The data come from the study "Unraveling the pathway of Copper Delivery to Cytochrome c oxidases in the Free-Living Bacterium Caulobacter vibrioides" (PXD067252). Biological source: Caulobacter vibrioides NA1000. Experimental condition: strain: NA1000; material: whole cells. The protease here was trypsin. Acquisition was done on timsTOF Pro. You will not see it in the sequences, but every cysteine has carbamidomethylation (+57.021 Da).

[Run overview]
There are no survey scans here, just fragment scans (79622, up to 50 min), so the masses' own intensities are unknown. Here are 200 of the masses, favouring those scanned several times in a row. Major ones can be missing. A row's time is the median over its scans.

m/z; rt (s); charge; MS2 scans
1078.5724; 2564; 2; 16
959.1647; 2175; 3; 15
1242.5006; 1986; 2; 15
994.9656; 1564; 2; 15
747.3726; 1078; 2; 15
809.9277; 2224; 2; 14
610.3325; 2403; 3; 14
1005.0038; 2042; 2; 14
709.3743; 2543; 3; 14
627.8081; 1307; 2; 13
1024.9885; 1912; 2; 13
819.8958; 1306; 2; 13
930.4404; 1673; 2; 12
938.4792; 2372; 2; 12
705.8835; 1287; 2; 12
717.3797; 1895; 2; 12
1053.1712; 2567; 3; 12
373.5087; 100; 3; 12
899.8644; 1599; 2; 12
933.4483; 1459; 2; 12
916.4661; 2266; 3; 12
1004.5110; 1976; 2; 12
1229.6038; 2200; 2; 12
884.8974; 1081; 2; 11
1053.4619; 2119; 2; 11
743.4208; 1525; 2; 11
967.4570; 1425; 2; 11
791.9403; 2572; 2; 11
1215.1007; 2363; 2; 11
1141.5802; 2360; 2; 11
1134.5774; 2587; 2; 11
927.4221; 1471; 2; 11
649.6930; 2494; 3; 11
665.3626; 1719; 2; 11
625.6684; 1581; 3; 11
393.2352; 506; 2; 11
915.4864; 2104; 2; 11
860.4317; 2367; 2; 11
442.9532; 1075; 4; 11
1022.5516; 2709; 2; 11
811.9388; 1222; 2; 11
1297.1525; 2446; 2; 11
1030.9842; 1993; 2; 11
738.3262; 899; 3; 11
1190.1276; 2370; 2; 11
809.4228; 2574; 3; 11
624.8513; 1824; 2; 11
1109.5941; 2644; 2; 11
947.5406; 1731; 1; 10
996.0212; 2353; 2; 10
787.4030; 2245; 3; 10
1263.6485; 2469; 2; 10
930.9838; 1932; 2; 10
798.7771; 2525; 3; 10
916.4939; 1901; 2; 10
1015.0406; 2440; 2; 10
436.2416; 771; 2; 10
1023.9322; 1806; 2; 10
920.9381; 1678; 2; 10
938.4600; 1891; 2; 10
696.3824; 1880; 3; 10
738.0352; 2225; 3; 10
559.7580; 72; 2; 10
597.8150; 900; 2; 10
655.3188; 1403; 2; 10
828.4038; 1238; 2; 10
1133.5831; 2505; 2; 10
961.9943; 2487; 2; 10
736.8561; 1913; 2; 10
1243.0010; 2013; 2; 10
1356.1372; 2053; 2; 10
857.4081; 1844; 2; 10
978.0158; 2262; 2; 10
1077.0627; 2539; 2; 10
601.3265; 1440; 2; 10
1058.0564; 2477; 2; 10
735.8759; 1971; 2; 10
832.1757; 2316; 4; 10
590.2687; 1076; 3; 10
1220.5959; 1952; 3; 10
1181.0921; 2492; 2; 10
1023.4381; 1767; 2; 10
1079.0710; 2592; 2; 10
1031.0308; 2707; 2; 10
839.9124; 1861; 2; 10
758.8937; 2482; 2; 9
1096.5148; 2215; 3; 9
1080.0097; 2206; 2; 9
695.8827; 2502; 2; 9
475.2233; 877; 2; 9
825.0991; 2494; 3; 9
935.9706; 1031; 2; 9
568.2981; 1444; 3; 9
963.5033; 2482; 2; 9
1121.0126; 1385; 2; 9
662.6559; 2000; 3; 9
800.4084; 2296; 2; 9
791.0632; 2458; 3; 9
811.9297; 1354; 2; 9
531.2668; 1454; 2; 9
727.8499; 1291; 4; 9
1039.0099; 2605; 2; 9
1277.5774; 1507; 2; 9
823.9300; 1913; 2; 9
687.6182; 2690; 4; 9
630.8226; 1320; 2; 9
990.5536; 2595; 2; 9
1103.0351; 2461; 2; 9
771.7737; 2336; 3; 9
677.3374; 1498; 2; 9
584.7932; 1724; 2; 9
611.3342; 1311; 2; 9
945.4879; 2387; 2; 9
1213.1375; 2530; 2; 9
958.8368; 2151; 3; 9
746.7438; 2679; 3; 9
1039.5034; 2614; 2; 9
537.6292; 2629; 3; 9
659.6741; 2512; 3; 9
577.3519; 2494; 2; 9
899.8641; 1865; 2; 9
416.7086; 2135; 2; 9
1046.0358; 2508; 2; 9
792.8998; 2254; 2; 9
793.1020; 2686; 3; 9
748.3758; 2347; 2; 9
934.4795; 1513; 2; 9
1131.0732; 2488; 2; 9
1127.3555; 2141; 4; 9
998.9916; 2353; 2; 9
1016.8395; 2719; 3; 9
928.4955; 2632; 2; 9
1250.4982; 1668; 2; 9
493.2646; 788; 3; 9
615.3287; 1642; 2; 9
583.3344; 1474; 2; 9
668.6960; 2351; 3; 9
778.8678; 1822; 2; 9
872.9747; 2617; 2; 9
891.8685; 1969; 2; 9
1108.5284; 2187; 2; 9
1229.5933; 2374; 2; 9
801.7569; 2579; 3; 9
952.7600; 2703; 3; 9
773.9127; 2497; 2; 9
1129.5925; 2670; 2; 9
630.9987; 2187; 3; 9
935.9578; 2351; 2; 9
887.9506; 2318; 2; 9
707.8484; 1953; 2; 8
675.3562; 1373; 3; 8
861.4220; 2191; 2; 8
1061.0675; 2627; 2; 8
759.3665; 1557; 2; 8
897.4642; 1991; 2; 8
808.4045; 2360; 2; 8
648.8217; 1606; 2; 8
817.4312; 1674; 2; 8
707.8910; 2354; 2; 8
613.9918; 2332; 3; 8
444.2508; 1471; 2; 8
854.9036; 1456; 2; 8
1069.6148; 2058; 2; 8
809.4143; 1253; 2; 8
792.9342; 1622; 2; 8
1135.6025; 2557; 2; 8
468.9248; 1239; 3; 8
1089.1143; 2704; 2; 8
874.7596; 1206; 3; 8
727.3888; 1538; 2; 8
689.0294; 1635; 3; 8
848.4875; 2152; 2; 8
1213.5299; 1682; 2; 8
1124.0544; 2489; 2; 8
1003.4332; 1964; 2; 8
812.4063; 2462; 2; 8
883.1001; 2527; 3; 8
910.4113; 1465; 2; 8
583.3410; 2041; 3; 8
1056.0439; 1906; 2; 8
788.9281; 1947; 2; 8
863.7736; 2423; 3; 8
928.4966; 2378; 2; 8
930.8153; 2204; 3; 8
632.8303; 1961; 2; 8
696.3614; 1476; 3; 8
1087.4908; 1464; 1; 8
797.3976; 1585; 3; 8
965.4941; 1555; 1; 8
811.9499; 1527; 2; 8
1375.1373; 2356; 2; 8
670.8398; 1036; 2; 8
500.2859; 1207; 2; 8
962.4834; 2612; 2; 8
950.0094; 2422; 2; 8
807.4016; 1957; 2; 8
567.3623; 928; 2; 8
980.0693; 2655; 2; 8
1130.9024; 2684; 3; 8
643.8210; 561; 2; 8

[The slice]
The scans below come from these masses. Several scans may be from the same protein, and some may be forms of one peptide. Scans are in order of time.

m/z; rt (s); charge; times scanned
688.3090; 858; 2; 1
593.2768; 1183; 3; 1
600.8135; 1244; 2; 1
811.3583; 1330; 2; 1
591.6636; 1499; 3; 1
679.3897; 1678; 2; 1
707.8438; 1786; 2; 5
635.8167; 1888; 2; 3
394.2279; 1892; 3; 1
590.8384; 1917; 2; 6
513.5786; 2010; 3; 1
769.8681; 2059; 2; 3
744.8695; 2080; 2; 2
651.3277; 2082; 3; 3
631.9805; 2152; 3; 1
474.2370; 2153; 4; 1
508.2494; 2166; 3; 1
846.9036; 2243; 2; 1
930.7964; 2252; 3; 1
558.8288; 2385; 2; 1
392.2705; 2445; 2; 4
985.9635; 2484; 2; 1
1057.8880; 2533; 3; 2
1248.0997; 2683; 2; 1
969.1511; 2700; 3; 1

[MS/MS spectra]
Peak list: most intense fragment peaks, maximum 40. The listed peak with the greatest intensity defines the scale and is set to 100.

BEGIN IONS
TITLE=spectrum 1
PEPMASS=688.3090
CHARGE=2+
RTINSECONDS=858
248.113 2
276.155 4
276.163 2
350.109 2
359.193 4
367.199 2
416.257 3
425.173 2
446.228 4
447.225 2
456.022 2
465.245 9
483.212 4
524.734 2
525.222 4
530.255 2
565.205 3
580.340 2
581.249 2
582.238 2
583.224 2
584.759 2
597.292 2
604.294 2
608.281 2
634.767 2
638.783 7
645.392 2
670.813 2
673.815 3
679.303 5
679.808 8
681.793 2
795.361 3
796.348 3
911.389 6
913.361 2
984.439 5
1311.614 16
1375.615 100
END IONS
Sequence: VIDHDQSASM[Oxidation]EK [99%]
Protein: Sulfate adenylyltransferase subunit 2 (cysD, Q9A881)
Peak labels:
| m/z | ion |
|---|---|
| 276.155 | y2 |
| 581.249 | y5 |
| 796.348 | y7 |
| 911.389 | y8 |
| 582.238 | y10++ |
| 638.783 | y11++ |
| 465.245 | b4 |
| 795.361 | b7 |
| 359.193 | y3-CH4SO |
| 604.294 | y6-CH4SO |
| 984.439 | y9-CH4SO |
| 679.303 | precursor-H2O++ |
| 679.808 | precursor-NH3++ |
| 1375.615 | precursor |

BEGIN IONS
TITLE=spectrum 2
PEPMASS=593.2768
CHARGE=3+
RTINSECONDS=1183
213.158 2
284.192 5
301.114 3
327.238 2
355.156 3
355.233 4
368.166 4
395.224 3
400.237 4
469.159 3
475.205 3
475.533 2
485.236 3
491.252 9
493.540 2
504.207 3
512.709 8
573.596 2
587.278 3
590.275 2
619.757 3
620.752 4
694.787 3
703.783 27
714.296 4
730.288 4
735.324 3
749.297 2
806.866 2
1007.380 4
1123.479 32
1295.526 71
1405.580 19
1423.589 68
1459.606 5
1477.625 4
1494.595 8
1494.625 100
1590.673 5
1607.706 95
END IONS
Sequence: AVLAQGDVSSDEDCRR [99%]
Protein: D-xylose 1-dehydrogenase (CCNA_02738, A0A0H3C9W0)
Peak labels:
| m/z | ion |
|---|---|
| 491.252 | y3 |
| 735.324 | y5 |
| 368.166 | y5++ |
| 512.709 | y8++ |
| 1123.479 | y9 |
| 619.757 | y10++ |
| 1295.526 | y11 |
| 1423.589 | y12 |
| 1494.625 | y13 |
| 1607.706 | y14 |
| 355.233 | b4 |
| 1007.380 | y8-NH3 |
| 1405.580 | y12-H2O |
| 703.783 | y12-NH3++ |
| 1590.673 | y14-NH3 |
| 327.238 | a4 |
| 587.278 | precursor-H2O+++ |
| 213.158 | VL internal |
| 301.114 | QGD internal |

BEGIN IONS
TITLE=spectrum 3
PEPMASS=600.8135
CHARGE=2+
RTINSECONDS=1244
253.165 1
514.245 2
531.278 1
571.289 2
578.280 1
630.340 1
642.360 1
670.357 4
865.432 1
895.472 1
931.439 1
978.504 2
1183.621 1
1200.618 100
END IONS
Sequence: LRDGEVPQMR [90%]
Protein: Sulfate adenylyltransferase subunit 2 (cysD, Q9A881)
Peak labels:
| m/z | ion |
|---|---|
| 531.278 | y4 |
| 630.340 | y5 |
| 931.439 | y8 |
| 571.289 | b5 |
| 670.357 | b6 |
| 895.472 | b8 |
| 514.245 | y4-NH3 |
| 253.165 | b2-NH3 |
| 642.360 | a6 |

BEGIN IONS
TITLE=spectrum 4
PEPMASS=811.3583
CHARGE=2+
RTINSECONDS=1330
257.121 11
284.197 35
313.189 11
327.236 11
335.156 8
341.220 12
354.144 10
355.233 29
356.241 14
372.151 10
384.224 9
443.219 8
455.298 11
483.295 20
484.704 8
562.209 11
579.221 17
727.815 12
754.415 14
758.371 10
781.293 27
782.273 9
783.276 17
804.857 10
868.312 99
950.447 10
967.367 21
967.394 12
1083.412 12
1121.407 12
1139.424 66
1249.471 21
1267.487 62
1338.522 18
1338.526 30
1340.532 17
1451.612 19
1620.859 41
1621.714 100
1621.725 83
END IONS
Compared with scan 2, this peptide measures about 156.11 Da lighter. The peaks in common include that scan's b4. Shifted by that mass: scan 2's y5 to 579.221 (y4 here), y9 to 967.367 (y8 here), y11 to 1139.424 (y10 here), y12 to 1267.487 (y11 here), y13 to 1338.522 (y12 here).
Sequence: AVLAQGDVSSDEDCR [99%]
Protein: D-xylose 1-dehydrogenase (CCNA_02738, A0A0H3C9W0)
Peak labels:
| m/z | ion |
|---|---|
| 335.156 | y2 |
| 579.221 | y4 |
| 781.293 | y6 |
| 868.312 | y7 |
| 967.367 | y8 |
| 1139.424 | y10 |
| 1267.487 | y11 |
| 1338.522 | y12 |
| 1451.612 | y13 |
| 284.197 | b3 |
| 355.233 | b4 |
| 483.295 | b5 |
| 754.415 | b8 |
| 1121.407 | y10-H2O |
| 1249.471 | y11-H2O |
| 455.298 | a5 |
| 1621.714 | precursor |
| 313.189 | LAQ internal |
| 372.151 | AQGD internal |

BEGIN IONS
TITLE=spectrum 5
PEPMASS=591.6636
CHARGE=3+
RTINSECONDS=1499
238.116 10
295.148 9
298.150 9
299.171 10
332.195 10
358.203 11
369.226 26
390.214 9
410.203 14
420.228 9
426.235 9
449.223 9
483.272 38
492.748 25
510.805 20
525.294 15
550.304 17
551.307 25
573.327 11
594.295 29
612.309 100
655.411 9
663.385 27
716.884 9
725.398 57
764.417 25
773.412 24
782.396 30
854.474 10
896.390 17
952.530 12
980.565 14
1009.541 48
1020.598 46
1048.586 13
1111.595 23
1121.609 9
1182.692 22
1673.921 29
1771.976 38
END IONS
Sequence: VKGGAHITGGGLIENPPR [99%]
Protein: Phosphoribosylformylglycinamidine cyclo-ligase (purM, A0A0H3C924)
Peak labels:
| m/z | ion |
|---|---|
| 369.226 | y3 |
| 483.272 | y4 |
| 612.309 | y5 |
| 725.398 | y6 |
| 952.530 | y9 |
| 1009.541 | y10 |
| 773.412 | y16++ |
| 1673.921 | y17 |
| 550.304 | b6 |
| 663.385 | b7 |
| 332.195 | b7++ |
| 1048.586 | b12 |
| 594.295 | y5-H2O |
| 298.150 | y5-NH3++ |
| 764.417 | y16-H2O++ |
| 1020.598 | a12 |

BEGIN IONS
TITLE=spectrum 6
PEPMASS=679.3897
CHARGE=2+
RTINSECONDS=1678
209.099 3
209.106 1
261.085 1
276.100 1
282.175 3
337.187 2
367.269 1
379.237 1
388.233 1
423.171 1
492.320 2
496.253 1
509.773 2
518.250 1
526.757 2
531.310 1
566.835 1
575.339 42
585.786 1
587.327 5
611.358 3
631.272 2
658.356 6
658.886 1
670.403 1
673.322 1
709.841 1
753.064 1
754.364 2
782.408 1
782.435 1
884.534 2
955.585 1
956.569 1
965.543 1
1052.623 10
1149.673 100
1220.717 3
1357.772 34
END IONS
Sequence: HAPPALLAAQNVR [99%]
Protein: TolB protein (CCNA_00115, A0A0H3C2S9)
Peak labels:
| m/z | ion |
|---|---|
| 388.233 | y3 |
| 658.356 | y6 |
| 884.534 | y8 |
| 955.585 | y9 |
| 1052.623 | y10 |
| 1149.673 | y11 |
| 575.339 | y11++ |
| 1220.717 | y12 |
| 209.106 | b2 |
| 587.327 | b6 |
| 566.835 | y11-NH3++ |
| 1357.772 | precursor |
| 337.187 | APPA internal |
| 379.237 | PPAL internal |
| 492.320 | PPALL internal |

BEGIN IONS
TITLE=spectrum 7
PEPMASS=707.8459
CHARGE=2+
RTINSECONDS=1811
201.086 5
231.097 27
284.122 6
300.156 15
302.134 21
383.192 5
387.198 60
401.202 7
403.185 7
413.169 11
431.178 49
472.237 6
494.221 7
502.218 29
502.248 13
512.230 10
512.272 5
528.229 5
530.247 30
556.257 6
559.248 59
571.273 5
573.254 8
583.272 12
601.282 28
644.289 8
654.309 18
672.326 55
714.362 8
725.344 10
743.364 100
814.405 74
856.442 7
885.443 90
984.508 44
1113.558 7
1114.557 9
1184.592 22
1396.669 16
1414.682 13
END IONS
Sequence: TEAEVAAALGDPDR [99%]
Protein: Conserved hypothetical membrane protein (CCNA_03520, A0A0H3CCG6)
Peak labels:
| m/z | ion |
|---|---|
| 387.198 | y3 |
| 502.218 | y4 |
| 559.248 | y5 |
| 814.405 | y8 |
| 885.443 | y9 |
| 984.508 | y10 |
| 1113.558 | y11 |
| 1184.592 | y12 |
| 231.097 | b2 |
| 302.134 | b3 |
| 431.178 | b4 |
| 530.247 | b5 |
| 601.282 | b6 |
| 672.326 | b7 |
| 743.364 | b8 |
| 856.442 | b9 |
| 284.122 | b3-H2O |
| 413.169 | b4-H2O |
| 512.230 | b5-H2O |
| 583.272 | b6-H2O |
| 654.309 | b7-H2O |
| 725.344 | b8-H2O |
| 403.185 | a4 |
| 502.248 | a5 |
| 1414.682 | precursor |
| 201.086 | EA internal |
| 300.156 | AEV internal |
| 383.192 | LGDP internal |
| 1114.557 | y11 iso1 |

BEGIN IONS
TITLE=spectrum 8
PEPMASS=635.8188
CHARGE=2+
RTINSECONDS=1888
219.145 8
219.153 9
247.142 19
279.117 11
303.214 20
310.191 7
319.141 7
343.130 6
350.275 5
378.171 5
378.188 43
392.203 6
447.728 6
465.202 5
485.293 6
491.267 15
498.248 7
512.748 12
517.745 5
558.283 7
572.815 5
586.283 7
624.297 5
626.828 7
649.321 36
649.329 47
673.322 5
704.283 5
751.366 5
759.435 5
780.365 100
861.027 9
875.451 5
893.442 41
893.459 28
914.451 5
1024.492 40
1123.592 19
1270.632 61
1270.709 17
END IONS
Sequence: VFMLMSSGDKR [99%]
Protein: TolB protein (CCNA_00115, A0A0H3C2S9)
Peak labels:
| m/z | ion |
|---|---|
| 303.214 | y2 |
| 649.329 | y6 |
| 780.365 | y7 |
| 893.459 | y8 |
| 1024.492 | y9 |
| 512.748 | y9++ |
| 586.283 | y10++ |
| 247.142 | b2 |
| 378.188 | b3 |
| 491.267 | b4 |
| 875.451 | y8-H2O |
| 219.153 | a2 |
| 1270.632 | precursor |
| 279.117 | FM internal |
| 392.203 | FML internal |

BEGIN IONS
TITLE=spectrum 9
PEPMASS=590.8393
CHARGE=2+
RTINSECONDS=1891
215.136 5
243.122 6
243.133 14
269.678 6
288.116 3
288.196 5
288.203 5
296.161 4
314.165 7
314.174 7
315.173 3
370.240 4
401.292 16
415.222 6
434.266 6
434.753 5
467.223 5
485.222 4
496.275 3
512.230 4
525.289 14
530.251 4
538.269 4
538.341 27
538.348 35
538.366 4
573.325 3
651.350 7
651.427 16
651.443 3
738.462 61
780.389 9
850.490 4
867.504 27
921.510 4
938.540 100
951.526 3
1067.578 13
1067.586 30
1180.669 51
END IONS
Sequence: LEAESIHILR [99%]
Protein: Sulfate adenylyltransferase subunit 2 (cysD, Q9A881)
Peak labels:
| m/z | ion |
|---|---|
| 288.203 | y2 |
| 401.292 | y3 |
| 538.348 | y4 |
| 651.427 | y5 |
| 738.462 | y6 |
| 867.504 | y7 |
| 938.540 | y8 |
| 1067.586 | y9 |
| 243.133 | b2 |
| 314.174 | b3 |
| 530.251 | b5 |
| 780.389 | b7 |
| 850.490 | y7-NH3 |
| 921.510 | y8-NH3 |
| 525.289 | y9-H2O++ |
| 296.161 | b3-H2O |
| 512.230 | b5-H2O |
| 215.136 | a2 |
| 1180.669 | precursor |
| 467.223 | ESIH internal |

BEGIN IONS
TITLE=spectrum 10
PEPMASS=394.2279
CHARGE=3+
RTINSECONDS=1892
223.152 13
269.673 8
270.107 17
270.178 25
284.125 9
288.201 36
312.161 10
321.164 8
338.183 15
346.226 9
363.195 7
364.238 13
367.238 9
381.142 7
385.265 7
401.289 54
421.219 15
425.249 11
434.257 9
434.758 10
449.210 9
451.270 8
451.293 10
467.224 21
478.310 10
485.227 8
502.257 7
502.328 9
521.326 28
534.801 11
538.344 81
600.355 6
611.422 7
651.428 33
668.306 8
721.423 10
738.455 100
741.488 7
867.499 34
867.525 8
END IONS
The same neutral mass as scan 9, at another charge and at about the same time. Shared peaks include that scan's y2, y3, y4, y5, y6 and y7.
Sequence: LEAESIHILR [99%]
Protein: Sulfate adenylyltransferase subunit 2 (cysD, Q9A881)
Peak labels:
| m/z | ion |
|---|---|
| 288.201 | y2 |
| 401.289 | y3 |
| 538.344 | y4 |
| 269.673 | y4++ |
| 651.428 | y5 |
| 738.455 | y6 |
| 867.499 | y7 |
| 434.257 | y7++ |
| 521.326 | y4-NH3 |
| 721.423 | y6-NH3 |
| 425.249 | y7-H2O++ |
| 338.183 | SIH internal |
| 467.224 | ESIH internal |

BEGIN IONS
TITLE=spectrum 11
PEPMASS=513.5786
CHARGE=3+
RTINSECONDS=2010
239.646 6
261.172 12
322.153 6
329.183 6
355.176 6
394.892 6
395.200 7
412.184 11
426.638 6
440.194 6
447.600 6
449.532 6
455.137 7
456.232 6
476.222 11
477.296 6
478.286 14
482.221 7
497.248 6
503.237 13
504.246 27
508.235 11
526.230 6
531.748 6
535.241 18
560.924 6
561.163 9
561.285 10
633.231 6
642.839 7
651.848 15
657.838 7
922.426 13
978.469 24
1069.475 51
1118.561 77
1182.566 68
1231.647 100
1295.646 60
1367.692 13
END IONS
Sequence: DGALIM[Oxidation]VDDDRFR [99%]
Protein: Sulfate adenylyltransferase subunit 2 (cysD, Q9A881)
Peak labels:
| m/z | ion |
|---|---|
| 478.286 | y3 |
| 239.646 | y3++ |
| 412.184 | y6++ |
| 922.426 | y7 |
| 1069.475 | y8 |
| 535.241 | y8++ |
| 1182.566 | y9 |
| 1295.646 | y10 |
| 456.232 | y11+++ |
| 503.237 | y8-CH4SO++ |
| 526.230 | y8-H2O++ |
| 1118.561 | y9-CH4SO |
| 1231.647 | y10-CH4SO |

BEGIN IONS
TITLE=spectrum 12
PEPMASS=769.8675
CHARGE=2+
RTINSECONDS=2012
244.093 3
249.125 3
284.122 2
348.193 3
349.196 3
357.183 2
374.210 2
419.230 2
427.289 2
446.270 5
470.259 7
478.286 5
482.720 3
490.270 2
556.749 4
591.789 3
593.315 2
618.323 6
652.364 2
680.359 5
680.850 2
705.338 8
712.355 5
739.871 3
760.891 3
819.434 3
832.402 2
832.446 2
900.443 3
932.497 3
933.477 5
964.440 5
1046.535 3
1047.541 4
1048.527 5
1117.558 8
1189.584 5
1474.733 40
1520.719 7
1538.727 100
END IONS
Sequence: DGALIM[Oxidation]VDDDRFR [90%]
Protein: Sulfate adenylyltransferase subunit 2 (cysD, Q9A881)
Peak labels:
| m/z | ion |
|---|---|
| 478.286 | y3 |
| 593.315 | y4 |
| 591.789 | y9++ |
| 712.355 | y12++ |
| 244.093 | b3 |
| 357.183 | b4 |
| 470.259 | b5 |
| 680.359 | y12-CH4SO++ |
| 652.364 | b7-CH4SO |
| 1538.727 | precursor |
Looks chimeric with: TFVAANNLSGDIGTR, 2+, precursor 768.40. Ions: b2 249.125, b3 348.193, b4 419.230, y4 446.270, b5 490.270, y6 618.323, y11 1117.558

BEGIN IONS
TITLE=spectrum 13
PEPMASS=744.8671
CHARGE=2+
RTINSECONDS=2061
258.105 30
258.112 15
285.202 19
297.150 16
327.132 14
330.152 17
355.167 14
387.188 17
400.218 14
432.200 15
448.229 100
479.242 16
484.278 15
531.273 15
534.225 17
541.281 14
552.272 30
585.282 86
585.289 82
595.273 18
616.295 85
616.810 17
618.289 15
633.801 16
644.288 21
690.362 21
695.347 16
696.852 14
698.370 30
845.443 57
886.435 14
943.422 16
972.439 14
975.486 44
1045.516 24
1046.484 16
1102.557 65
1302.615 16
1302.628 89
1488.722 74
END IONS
Sequence: VSAEGAEFIHWSR [99%]
Protein: TolB protein (CCNA_00115, A0A0H3C2S9)
Peak labels:
| m/z | ion |
|---|---|
| 448.229 | y3 |
| 585.289 | y4 |
| 698.370 | y5 |
| 845.443 | y6 |
| 1045.516 | y8 |
| 1102.557 | y9 |
| 616.295 | y10++ |
| 1302.628 | y11 |
| 387.188 | b4 |
| 644.288 | b7 |
| 886.435 | b9-H2O |
| 1488.722 | precursor |

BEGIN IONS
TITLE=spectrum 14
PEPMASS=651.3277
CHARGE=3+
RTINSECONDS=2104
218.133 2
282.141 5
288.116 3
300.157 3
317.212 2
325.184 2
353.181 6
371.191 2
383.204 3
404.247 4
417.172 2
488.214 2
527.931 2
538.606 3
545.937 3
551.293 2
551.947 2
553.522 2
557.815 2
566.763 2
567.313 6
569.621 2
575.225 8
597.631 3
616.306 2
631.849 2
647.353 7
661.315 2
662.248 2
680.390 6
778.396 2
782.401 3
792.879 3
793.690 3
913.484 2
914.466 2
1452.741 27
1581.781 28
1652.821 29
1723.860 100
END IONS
Sequence: EVAAECERPVMLYSIGK [90%]
Protein: Sulfate adenylyltransferase subunit 2 (cysD, Q9A881)
Peak labels:
| m/z | ion |
|---|---|
| 404.247 | y4 |
| 567.313 | y5 |
| 680.390 | y6 |
| 1452.741 | y12 |
| 1581.781 | y13 |
| 1652.821 | y14 |
| 1723.860 | y15 |
| 300.157 | b3 |
| 371.191 | b4 |
| 782.401 | y13-H2O++ |
| 282.141 | b3-H2O |
| 353.181 | b4-H2O |
| 383.204 | ERP internal |
| 575.225 | ECER internal |

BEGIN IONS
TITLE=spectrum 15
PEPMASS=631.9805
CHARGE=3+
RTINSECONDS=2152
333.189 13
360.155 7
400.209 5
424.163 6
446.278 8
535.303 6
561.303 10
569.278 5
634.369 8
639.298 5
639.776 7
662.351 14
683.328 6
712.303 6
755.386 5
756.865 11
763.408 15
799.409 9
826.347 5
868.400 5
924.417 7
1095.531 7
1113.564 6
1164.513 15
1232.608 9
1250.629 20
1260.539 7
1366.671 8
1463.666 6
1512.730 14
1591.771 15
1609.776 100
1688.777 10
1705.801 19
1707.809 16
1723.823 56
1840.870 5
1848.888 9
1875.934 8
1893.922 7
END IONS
Sequence: GINPFDHGSAVHTDLWK [99%]
Protein: Sulfate adenylyltransferase subunit 2 (cysD, Q9A881)
Peak labels:
| m/z | ion |
|---|---|
| 333.189 | y2 |
| 446.278 | y3 |
| 561.303 | y4 |
| 662.351 | y5 |
| 799.409 | y6 |
| 400.209 | y6++ |
| 1113.564 | y10 |
| 1250.629 | y11 |
| 683.328 | y12++ |
| 1512.730 | y13 |
| 756.865 | y13++ |
| 1609.776 | y14 |
| 1723.823 | y15 |
| 1095.531 | b11 |
| 1232.608 | y11-H2O |
| 1591.771 | y14-H2O |
| 1705.801 | y15-H2O |
| 1893.922 | precursor |
| 360.155 | PFD internal |

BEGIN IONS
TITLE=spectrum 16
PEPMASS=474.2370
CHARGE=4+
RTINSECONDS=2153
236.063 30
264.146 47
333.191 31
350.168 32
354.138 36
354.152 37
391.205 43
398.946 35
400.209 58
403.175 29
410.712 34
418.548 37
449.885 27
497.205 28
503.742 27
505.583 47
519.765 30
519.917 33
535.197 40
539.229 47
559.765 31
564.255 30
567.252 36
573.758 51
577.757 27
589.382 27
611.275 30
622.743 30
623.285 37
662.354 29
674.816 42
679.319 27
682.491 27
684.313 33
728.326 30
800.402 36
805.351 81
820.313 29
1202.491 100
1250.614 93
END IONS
The same neutral mass as scan 15, in a different charge state and at about the same time. The peaks in common include that scan's y2, y5, y6++ and y11.
Sequence: GINPFDHGSAVHTDLWK [90%]
Protein: Sulfate adenylyltransferase subunit 2 (cysD, Q9A881)
Peak labels:
| m/z | ion |
|---|---|
| 333.191 | y2 |
| 662.354 | y5 |
| 400.209 | y6++ |
| 1250.614 | y11 |
| 391.205 | y6-H2O++ |
| 519.765 | y9-H2O++ |
| 674.816 | y12-NH3++ |
| 354.138 | HTD internal |

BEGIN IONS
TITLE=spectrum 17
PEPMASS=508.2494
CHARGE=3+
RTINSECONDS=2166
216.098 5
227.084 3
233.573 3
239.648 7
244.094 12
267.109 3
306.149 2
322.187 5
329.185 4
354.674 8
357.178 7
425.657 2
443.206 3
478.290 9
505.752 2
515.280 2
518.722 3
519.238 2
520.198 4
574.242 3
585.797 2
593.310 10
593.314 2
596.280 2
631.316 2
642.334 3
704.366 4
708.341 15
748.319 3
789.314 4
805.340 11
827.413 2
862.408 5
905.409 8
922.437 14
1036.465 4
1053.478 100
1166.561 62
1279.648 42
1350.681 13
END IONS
Relative to scan 11, the neutral mass is about 15.99 Da lighter. Shared peaks include that scan's y3, y3++ and y7. Moved by the same mass: scan 11's y8 to 1053.478, y9 to 1166.561, y10 to 1279.648.
Sequence: DGALIMVDDDRFR [99%]
Protein: Sulfate adenylyltransferase subunit 2 (cysD, Q9A881)
Peak labels:
| m/z | ion |
|---|---|
| 322.187 | y2 |
| 478.290 | y3 |
| 239.648 | y3++ |
| 593.314 | y4 |
| 708.341 | y5 |
| 354.674 | y5++ |
| 922.437 | y7 |
| 1053.478 | y8 |
| 1166.561 | y9 |
| 1279.648 | y10 |
| 1350.681 | y11 |
| 244.094 | b3 |
| 357.178 | b4 |
| 905.409 | y7-NH3 |
| 631.316 | y10-H2O++ |
| 216.098 | a3 |

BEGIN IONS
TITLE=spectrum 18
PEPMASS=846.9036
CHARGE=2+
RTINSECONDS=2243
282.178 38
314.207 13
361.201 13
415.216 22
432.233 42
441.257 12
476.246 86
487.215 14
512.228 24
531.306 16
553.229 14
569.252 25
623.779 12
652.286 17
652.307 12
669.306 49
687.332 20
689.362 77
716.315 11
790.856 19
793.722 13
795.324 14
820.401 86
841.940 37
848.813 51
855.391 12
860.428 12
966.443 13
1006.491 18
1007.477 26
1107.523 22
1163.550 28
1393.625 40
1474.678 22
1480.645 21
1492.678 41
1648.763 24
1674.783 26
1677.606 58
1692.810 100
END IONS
Sequence: ISVDNGTWMNVDVSR [99%]
Protein: TolB protein (CCNA_00115, A0A0H3C2S9)
Peak labels:
| m/z | ion |
|---|---|
| 476.246 | y4 |
| 689.362 | y6 |
| 820.401 | y7 |
| 1006.491 | y8 |
| 1107.523 | y9 |
| 1393.625 | y12 |
| 1492.678 | y13 |
| 415.216 | b4 |
| 687.332 | b7 |
| 1474.678 | y13-H2O |
| 282.178 | b3-H2O |
| 512.228 | b5-NH3 |
| 569.252 | b6-NH3 |
| 855.391 | b8-H2O |
| 1692.810 | precursor |

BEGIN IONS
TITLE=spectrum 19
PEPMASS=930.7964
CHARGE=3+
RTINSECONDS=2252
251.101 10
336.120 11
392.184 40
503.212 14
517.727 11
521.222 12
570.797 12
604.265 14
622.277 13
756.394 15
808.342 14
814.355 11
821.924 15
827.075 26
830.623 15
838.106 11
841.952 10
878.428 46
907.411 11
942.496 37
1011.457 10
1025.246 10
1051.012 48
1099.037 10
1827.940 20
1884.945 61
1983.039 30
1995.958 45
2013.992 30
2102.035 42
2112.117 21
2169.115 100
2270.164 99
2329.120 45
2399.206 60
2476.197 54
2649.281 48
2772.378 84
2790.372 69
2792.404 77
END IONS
Sequence: YDLETGEVTTAVSGLGGSVRPTPSPDGK [90%]
Protein: TolB protein (CCNA_00115, A0A0H3C2S9)
Peak labels:
| m/z | ion |
|---|---|
| 570.797 | y11++ |
| 756.394 | y16++ |
| 942.496 | y20++ |
| 1983.039 | y21 |
| 2112.117 | y22 |
| 2169.115 | y23 |
| 2270.164 | y24 |
| 2399.206 | y25 |
| 838.106 | y26+++ |
| 392.184 | b3 |
| 521.222 | b4 |
| 622.277 | b5 |
| 808.342 | b7 |
| 907.411 | b8 |
| 503.212 | b4-H2O |
| 604.265 | b5-H2O |
| 251.101 | a2 |
| 2790.372 | precursor |

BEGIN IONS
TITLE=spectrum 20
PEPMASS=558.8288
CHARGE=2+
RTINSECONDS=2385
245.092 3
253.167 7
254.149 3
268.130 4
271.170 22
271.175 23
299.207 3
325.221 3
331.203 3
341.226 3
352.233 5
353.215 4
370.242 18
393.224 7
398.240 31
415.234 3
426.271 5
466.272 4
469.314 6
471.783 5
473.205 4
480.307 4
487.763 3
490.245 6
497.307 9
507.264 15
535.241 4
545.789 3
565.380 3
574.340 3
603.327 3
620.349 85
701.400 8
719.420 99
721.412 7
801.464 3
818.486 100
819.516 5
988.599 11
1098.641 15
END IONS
Sequence: GAGLVVINFAR [99%]
Protein: D-xylose 1-dehydrogenase (CCNA_02738, A0A0H3C9W0)
Peak labels:
| m/z | ion |
|---|---|
| 393.224 | y3 |
| 507.264 | y4 |
| 620.349 | y5 |
| 719.420 | y6 |
| 818.486 | y7 |
| 988.599 | y9 |
| 398.240 | b5 |
| 497.307 | b6 |
| 490.245 | y4-NH3 |
| 603.327 | y5-NH3 |
| 801.464 | y7-NH3 |
| 370.242 | a5 |
| 469.314 | a6 |
| 426.271 | VVIN internal |

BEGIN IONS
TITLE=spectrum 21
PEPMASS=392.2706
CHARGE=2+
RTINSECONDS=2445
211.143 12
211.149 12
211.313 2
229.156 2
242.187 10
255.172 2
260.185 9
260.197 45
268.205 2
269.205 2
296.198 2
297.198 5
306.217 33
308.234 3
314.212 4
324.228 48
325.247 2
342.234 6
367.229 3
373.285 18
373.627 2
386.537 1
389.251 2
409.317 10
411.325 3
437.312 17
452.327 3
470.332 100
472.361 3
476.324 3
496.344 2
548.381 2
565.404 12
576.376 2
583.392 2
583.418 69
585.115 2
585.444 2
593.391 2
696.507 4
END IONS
Sequence: SLLPLLK [99%]
Protein: Phosphoribosylformylglycinamidine cyclo-ligase (purM, A0A0H3C924)
Peak labels:
| m/z | ion |
|---|---|
| 260.197 | y2 |
| 373.285 | y3 |
| 470.332 | y4 |
| 583.418 | y5 |
| 696.507 | y6 |
| 314.212 | b3 |
| 242.187 | y2-H2O |
| 452.327 | y4-H2O |
| 296.198 | b3-H2O |
| 211.143 | LP internal |
| 324.228 | LLP internal |
| 437.312 | LLPL internal |

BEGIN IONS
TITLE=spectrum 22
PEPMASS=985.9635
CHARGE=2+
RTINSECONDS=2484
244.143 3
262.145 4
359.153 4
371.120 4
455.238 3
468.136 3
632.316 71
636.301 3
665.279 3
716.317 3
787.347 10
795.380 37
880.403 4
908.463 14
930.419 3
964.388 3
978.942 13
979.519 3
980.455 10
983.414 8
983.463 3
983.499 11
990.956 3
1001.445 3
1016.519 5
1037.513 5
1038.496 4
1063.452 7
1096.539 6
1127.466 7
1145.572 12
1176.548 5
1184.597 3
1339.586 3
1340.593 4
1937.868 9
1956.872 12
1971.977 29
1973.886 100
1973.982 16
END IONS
Sequence: LVSGDEDAFELYPSWSR [90%]
Protein: TolB protein (CCNA_00115, A0A0H3C2S9)
Peak labels:
| m/z | ion |
|---|---|
| 632.316 | y5 |
| 795.380 | y6 |
| 908.463 | y7 |
| 1037.513 | y8 |
| 716.317 | b7 |
| 787.347 | b8 |
| 1063.452 | b10 |
| 1176.548 | b11 |
| 1339.586 | b12 |
| 244.143 | y2-H2O |
| 1340.593 | b12 iso1 |

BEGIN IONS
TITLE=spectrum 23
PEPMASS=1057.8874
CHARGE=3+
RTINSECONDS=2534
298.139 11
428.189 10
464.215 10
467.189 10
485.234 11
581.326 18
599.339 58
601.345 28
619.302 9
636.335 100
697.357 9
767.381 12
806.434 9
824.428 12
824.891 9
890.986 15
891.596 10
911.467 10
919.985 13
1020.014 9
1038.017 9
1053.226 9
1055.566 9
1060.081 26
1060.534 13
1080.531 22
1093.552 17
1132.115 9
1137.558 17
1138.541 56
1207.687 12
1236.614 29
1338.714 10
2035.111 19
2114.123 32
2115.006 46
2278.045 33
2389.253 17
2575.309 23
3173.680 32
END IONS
Sequence: TLLEAAPSPGAVVNTSSIAGVVGNGSSVPYAASK [60%]
Protein: D-xylose 1-dehydrogenase (CCNA_02738, A0A0H3C9W0), if the peptide is right
Peak labels:
| m/z | ion |
|---|---|
| 636.335 | y6 |
| 1080.531 | y11 |
| 1137.558 | y12 |
| 1236.614 | y13 |
| 2389.253 | y26 |
| 599.339 | b6 |
| 2035.111 | b22 |
| 619.302 | y6-NH3 |
| 581.326 | b6-H2O |

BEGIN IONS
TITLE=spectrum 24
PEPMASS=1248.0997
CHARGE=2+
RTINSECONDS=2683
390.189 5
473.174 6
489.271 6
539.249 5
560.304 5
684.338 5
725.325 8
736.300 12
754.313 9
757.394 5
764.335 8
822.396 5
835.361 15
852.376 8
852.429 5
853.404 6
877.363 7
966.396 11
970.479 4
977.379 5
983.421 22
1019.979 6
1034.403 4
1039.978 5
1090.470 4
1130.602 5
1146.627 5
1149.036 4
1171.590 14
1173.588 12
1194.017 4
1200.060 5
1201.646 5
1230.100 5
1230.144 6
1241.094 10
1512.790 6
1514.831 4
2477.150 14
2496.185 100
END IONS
Sequence: QNYEAFVMPLMPGTQEVAVDQK [60%]
Protein: TolB protein (CCNA_00115, A0A0H3C2S9), if the peptide is right
Peak labels:
| m/z | ion |
|---|---|
| 489.271 | y4 |
| 560.304 | y5 |
| 1171.590 | y11 |
| 1512.790 | y14 |
| 822.396 | y15++ |
| 852.376 | b7 |
| 983.421 | b8 |
| 736.300 | b6-NH3 |
| 835.361 | b7-NH3 |
| 966.396 | b8-NH3 |

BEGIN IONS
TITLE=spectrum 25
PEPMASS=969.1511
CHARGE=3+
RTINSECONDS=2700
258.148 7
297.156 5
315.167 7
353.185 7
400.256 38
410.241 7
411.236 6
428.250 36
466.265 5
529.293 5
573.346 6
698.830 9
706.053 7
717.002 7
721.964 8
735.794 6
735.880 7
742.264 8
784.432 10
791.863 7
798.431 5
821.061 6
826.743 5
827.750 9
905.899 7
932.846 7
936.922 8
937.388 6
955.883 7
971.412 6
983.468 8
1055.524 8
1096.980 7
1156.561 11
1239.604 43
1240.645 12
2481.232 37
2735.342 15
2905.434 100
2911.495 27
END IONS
Sequence: GLSGLPATTIADIIADHEAHFSDAQAAGR [90%]
Protein: Conserved hypothetical membrane protein (CCNA_03520, A0A0H3CCG6)
Peak labels:
| m/z | ion |
|---|---|
| 698.830 | y13++ |
| 791.863 | y15++ |
| 1239.604 | y24++ |
| 2735.342 | y27 |
| 258.148 | b3 |
| 315.167 | b4 |
| 428.250 | b5 |
| 798.431 | b9 |
| 297.156 | b4-H2O |
| 410.241 | b5-H2O |
| 400.256 | a5 |
| 2905.434 | precursor |

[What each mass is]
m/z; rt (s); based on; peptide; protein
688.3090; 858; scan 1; VIDHDQSASM[Oxidation]EK; cysD
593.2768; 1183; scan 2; AVLAQGDVSSDEDCRR; D-xylose 1-dehydrogenase (A0A0H3C9W0)
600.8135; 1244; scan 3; LRDGEVPQMR; cysD
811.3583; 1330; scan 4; AVLAQGDVSSDEDCR; D-xylose 1-dehydrogenase (A0A0H3C9W0)
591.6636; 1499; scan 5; VKGGAHITGGGLIENPPR; purM
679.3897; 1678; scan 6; HAPPALLAAQNVR; TolB protein (A0A0H3C2S9)
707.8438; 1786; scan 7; TEAEVAAALGDPDR; Conserved hypothetical membrane protein (A0A0H3CCG6)
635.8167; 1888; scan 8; VFMLMSSGDKR; TolB protein (A0A0H3C2S9)
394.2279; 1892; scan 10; LEAESIHILR; cysD
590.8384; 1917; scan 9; LEAESIHILR; cysD
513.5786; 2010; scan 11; DGALIM[Oxidation]VDDDRFR; cysD
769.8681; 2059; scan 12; DGALIM[Oxidation]VDDDRFR; cysD
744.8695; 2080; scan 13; VSAEGAEFIHWSR; TolB protein (A0A0H3C2S9)
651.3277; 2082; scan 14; EVAAECERPVMLYSIGK; cysD
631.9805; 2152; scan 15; GINPFDHGSAVHTDLWK; cysD
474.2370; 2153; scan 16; GINPFDHGSAVHTDLWK; cysD
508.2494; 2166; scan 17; DGALIMVDDDRFR; cysD
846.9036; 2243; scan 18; ISVDNGTWMNVDVSR; TolB protein (A0A0H3C2S9)
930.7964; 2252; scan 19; YDLETGEVTTAVSGLGGSVRPTPSPDGK; TolB protein (A0A0H3C2S9)
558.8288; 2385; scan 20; GAGLVVINFAR; D-xylose 1-dehydrogenase (A0A0H3C9W0)
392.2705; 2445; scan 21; SLLPLLK; purM
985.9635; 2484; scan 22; LVSGDEDAFELYPSWSR; TolB protein (A0A0H3C2S9)
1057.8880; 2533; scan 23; TLLEAAPSPGAVVNTSSIAGVVGNGSSVPYAASK (uncertain); D-xylose 1-dehydrogenase (A0A0H3C9W0), if the peptide is right
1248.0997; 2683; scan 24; QNYEAFVMPLMPGTQEVAVDQK (uncertain); TolB protein (A0A0H3C2S9), if the peptide is right
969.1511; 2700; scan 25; GLSGLPATTIADIIADHEAHFSDAQAAGR; Conserved hypothetical membrane protein (A0A0H3CCG6)

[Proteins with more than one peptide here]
- Scans 1, 3, 9, 10, 11, 12, 14, 15, 16 and 17: 6 peptides of Sulfate adenylyltransferase subunit 2 (cysD, Q9A881). These scans cover residues 21-47, 108-124, 229-251 and 293-304 of its 311 residues.
- Scans 2, 4 and 20: 3 peptides of D-xylose 1-dehydrogenase (CCNA_02738, A0A0H3C9W0). These scans cover residues 38-48 and 67-82 of its 273 residues. Scan 23 may belong here too.
- Scans 5 and 21: 2 peptides of Phosphoribosylformylglycinamidine cyclo-ligase (purM, A0A0H3C924). These scans cover residues 237-243 and 247-264 of its 341 residues.
- Scans 6, 8, 13, 18, 19 and 22: 6 peptides of TolB protein (CCNA_00115, A0A0H3C2S9). These scans cover residues 61-75, 247-274, 415-431, 531-541, 608-620 and 942-954 of its 1109 residues. Scan 24 may belong here too.
- Scans 7 and 25: 2 peptides of Conserved hypothetical membrane protein (CCNA_03520, A0A0H3CCG6). These scans cover residues 13-55 of its 187 residues.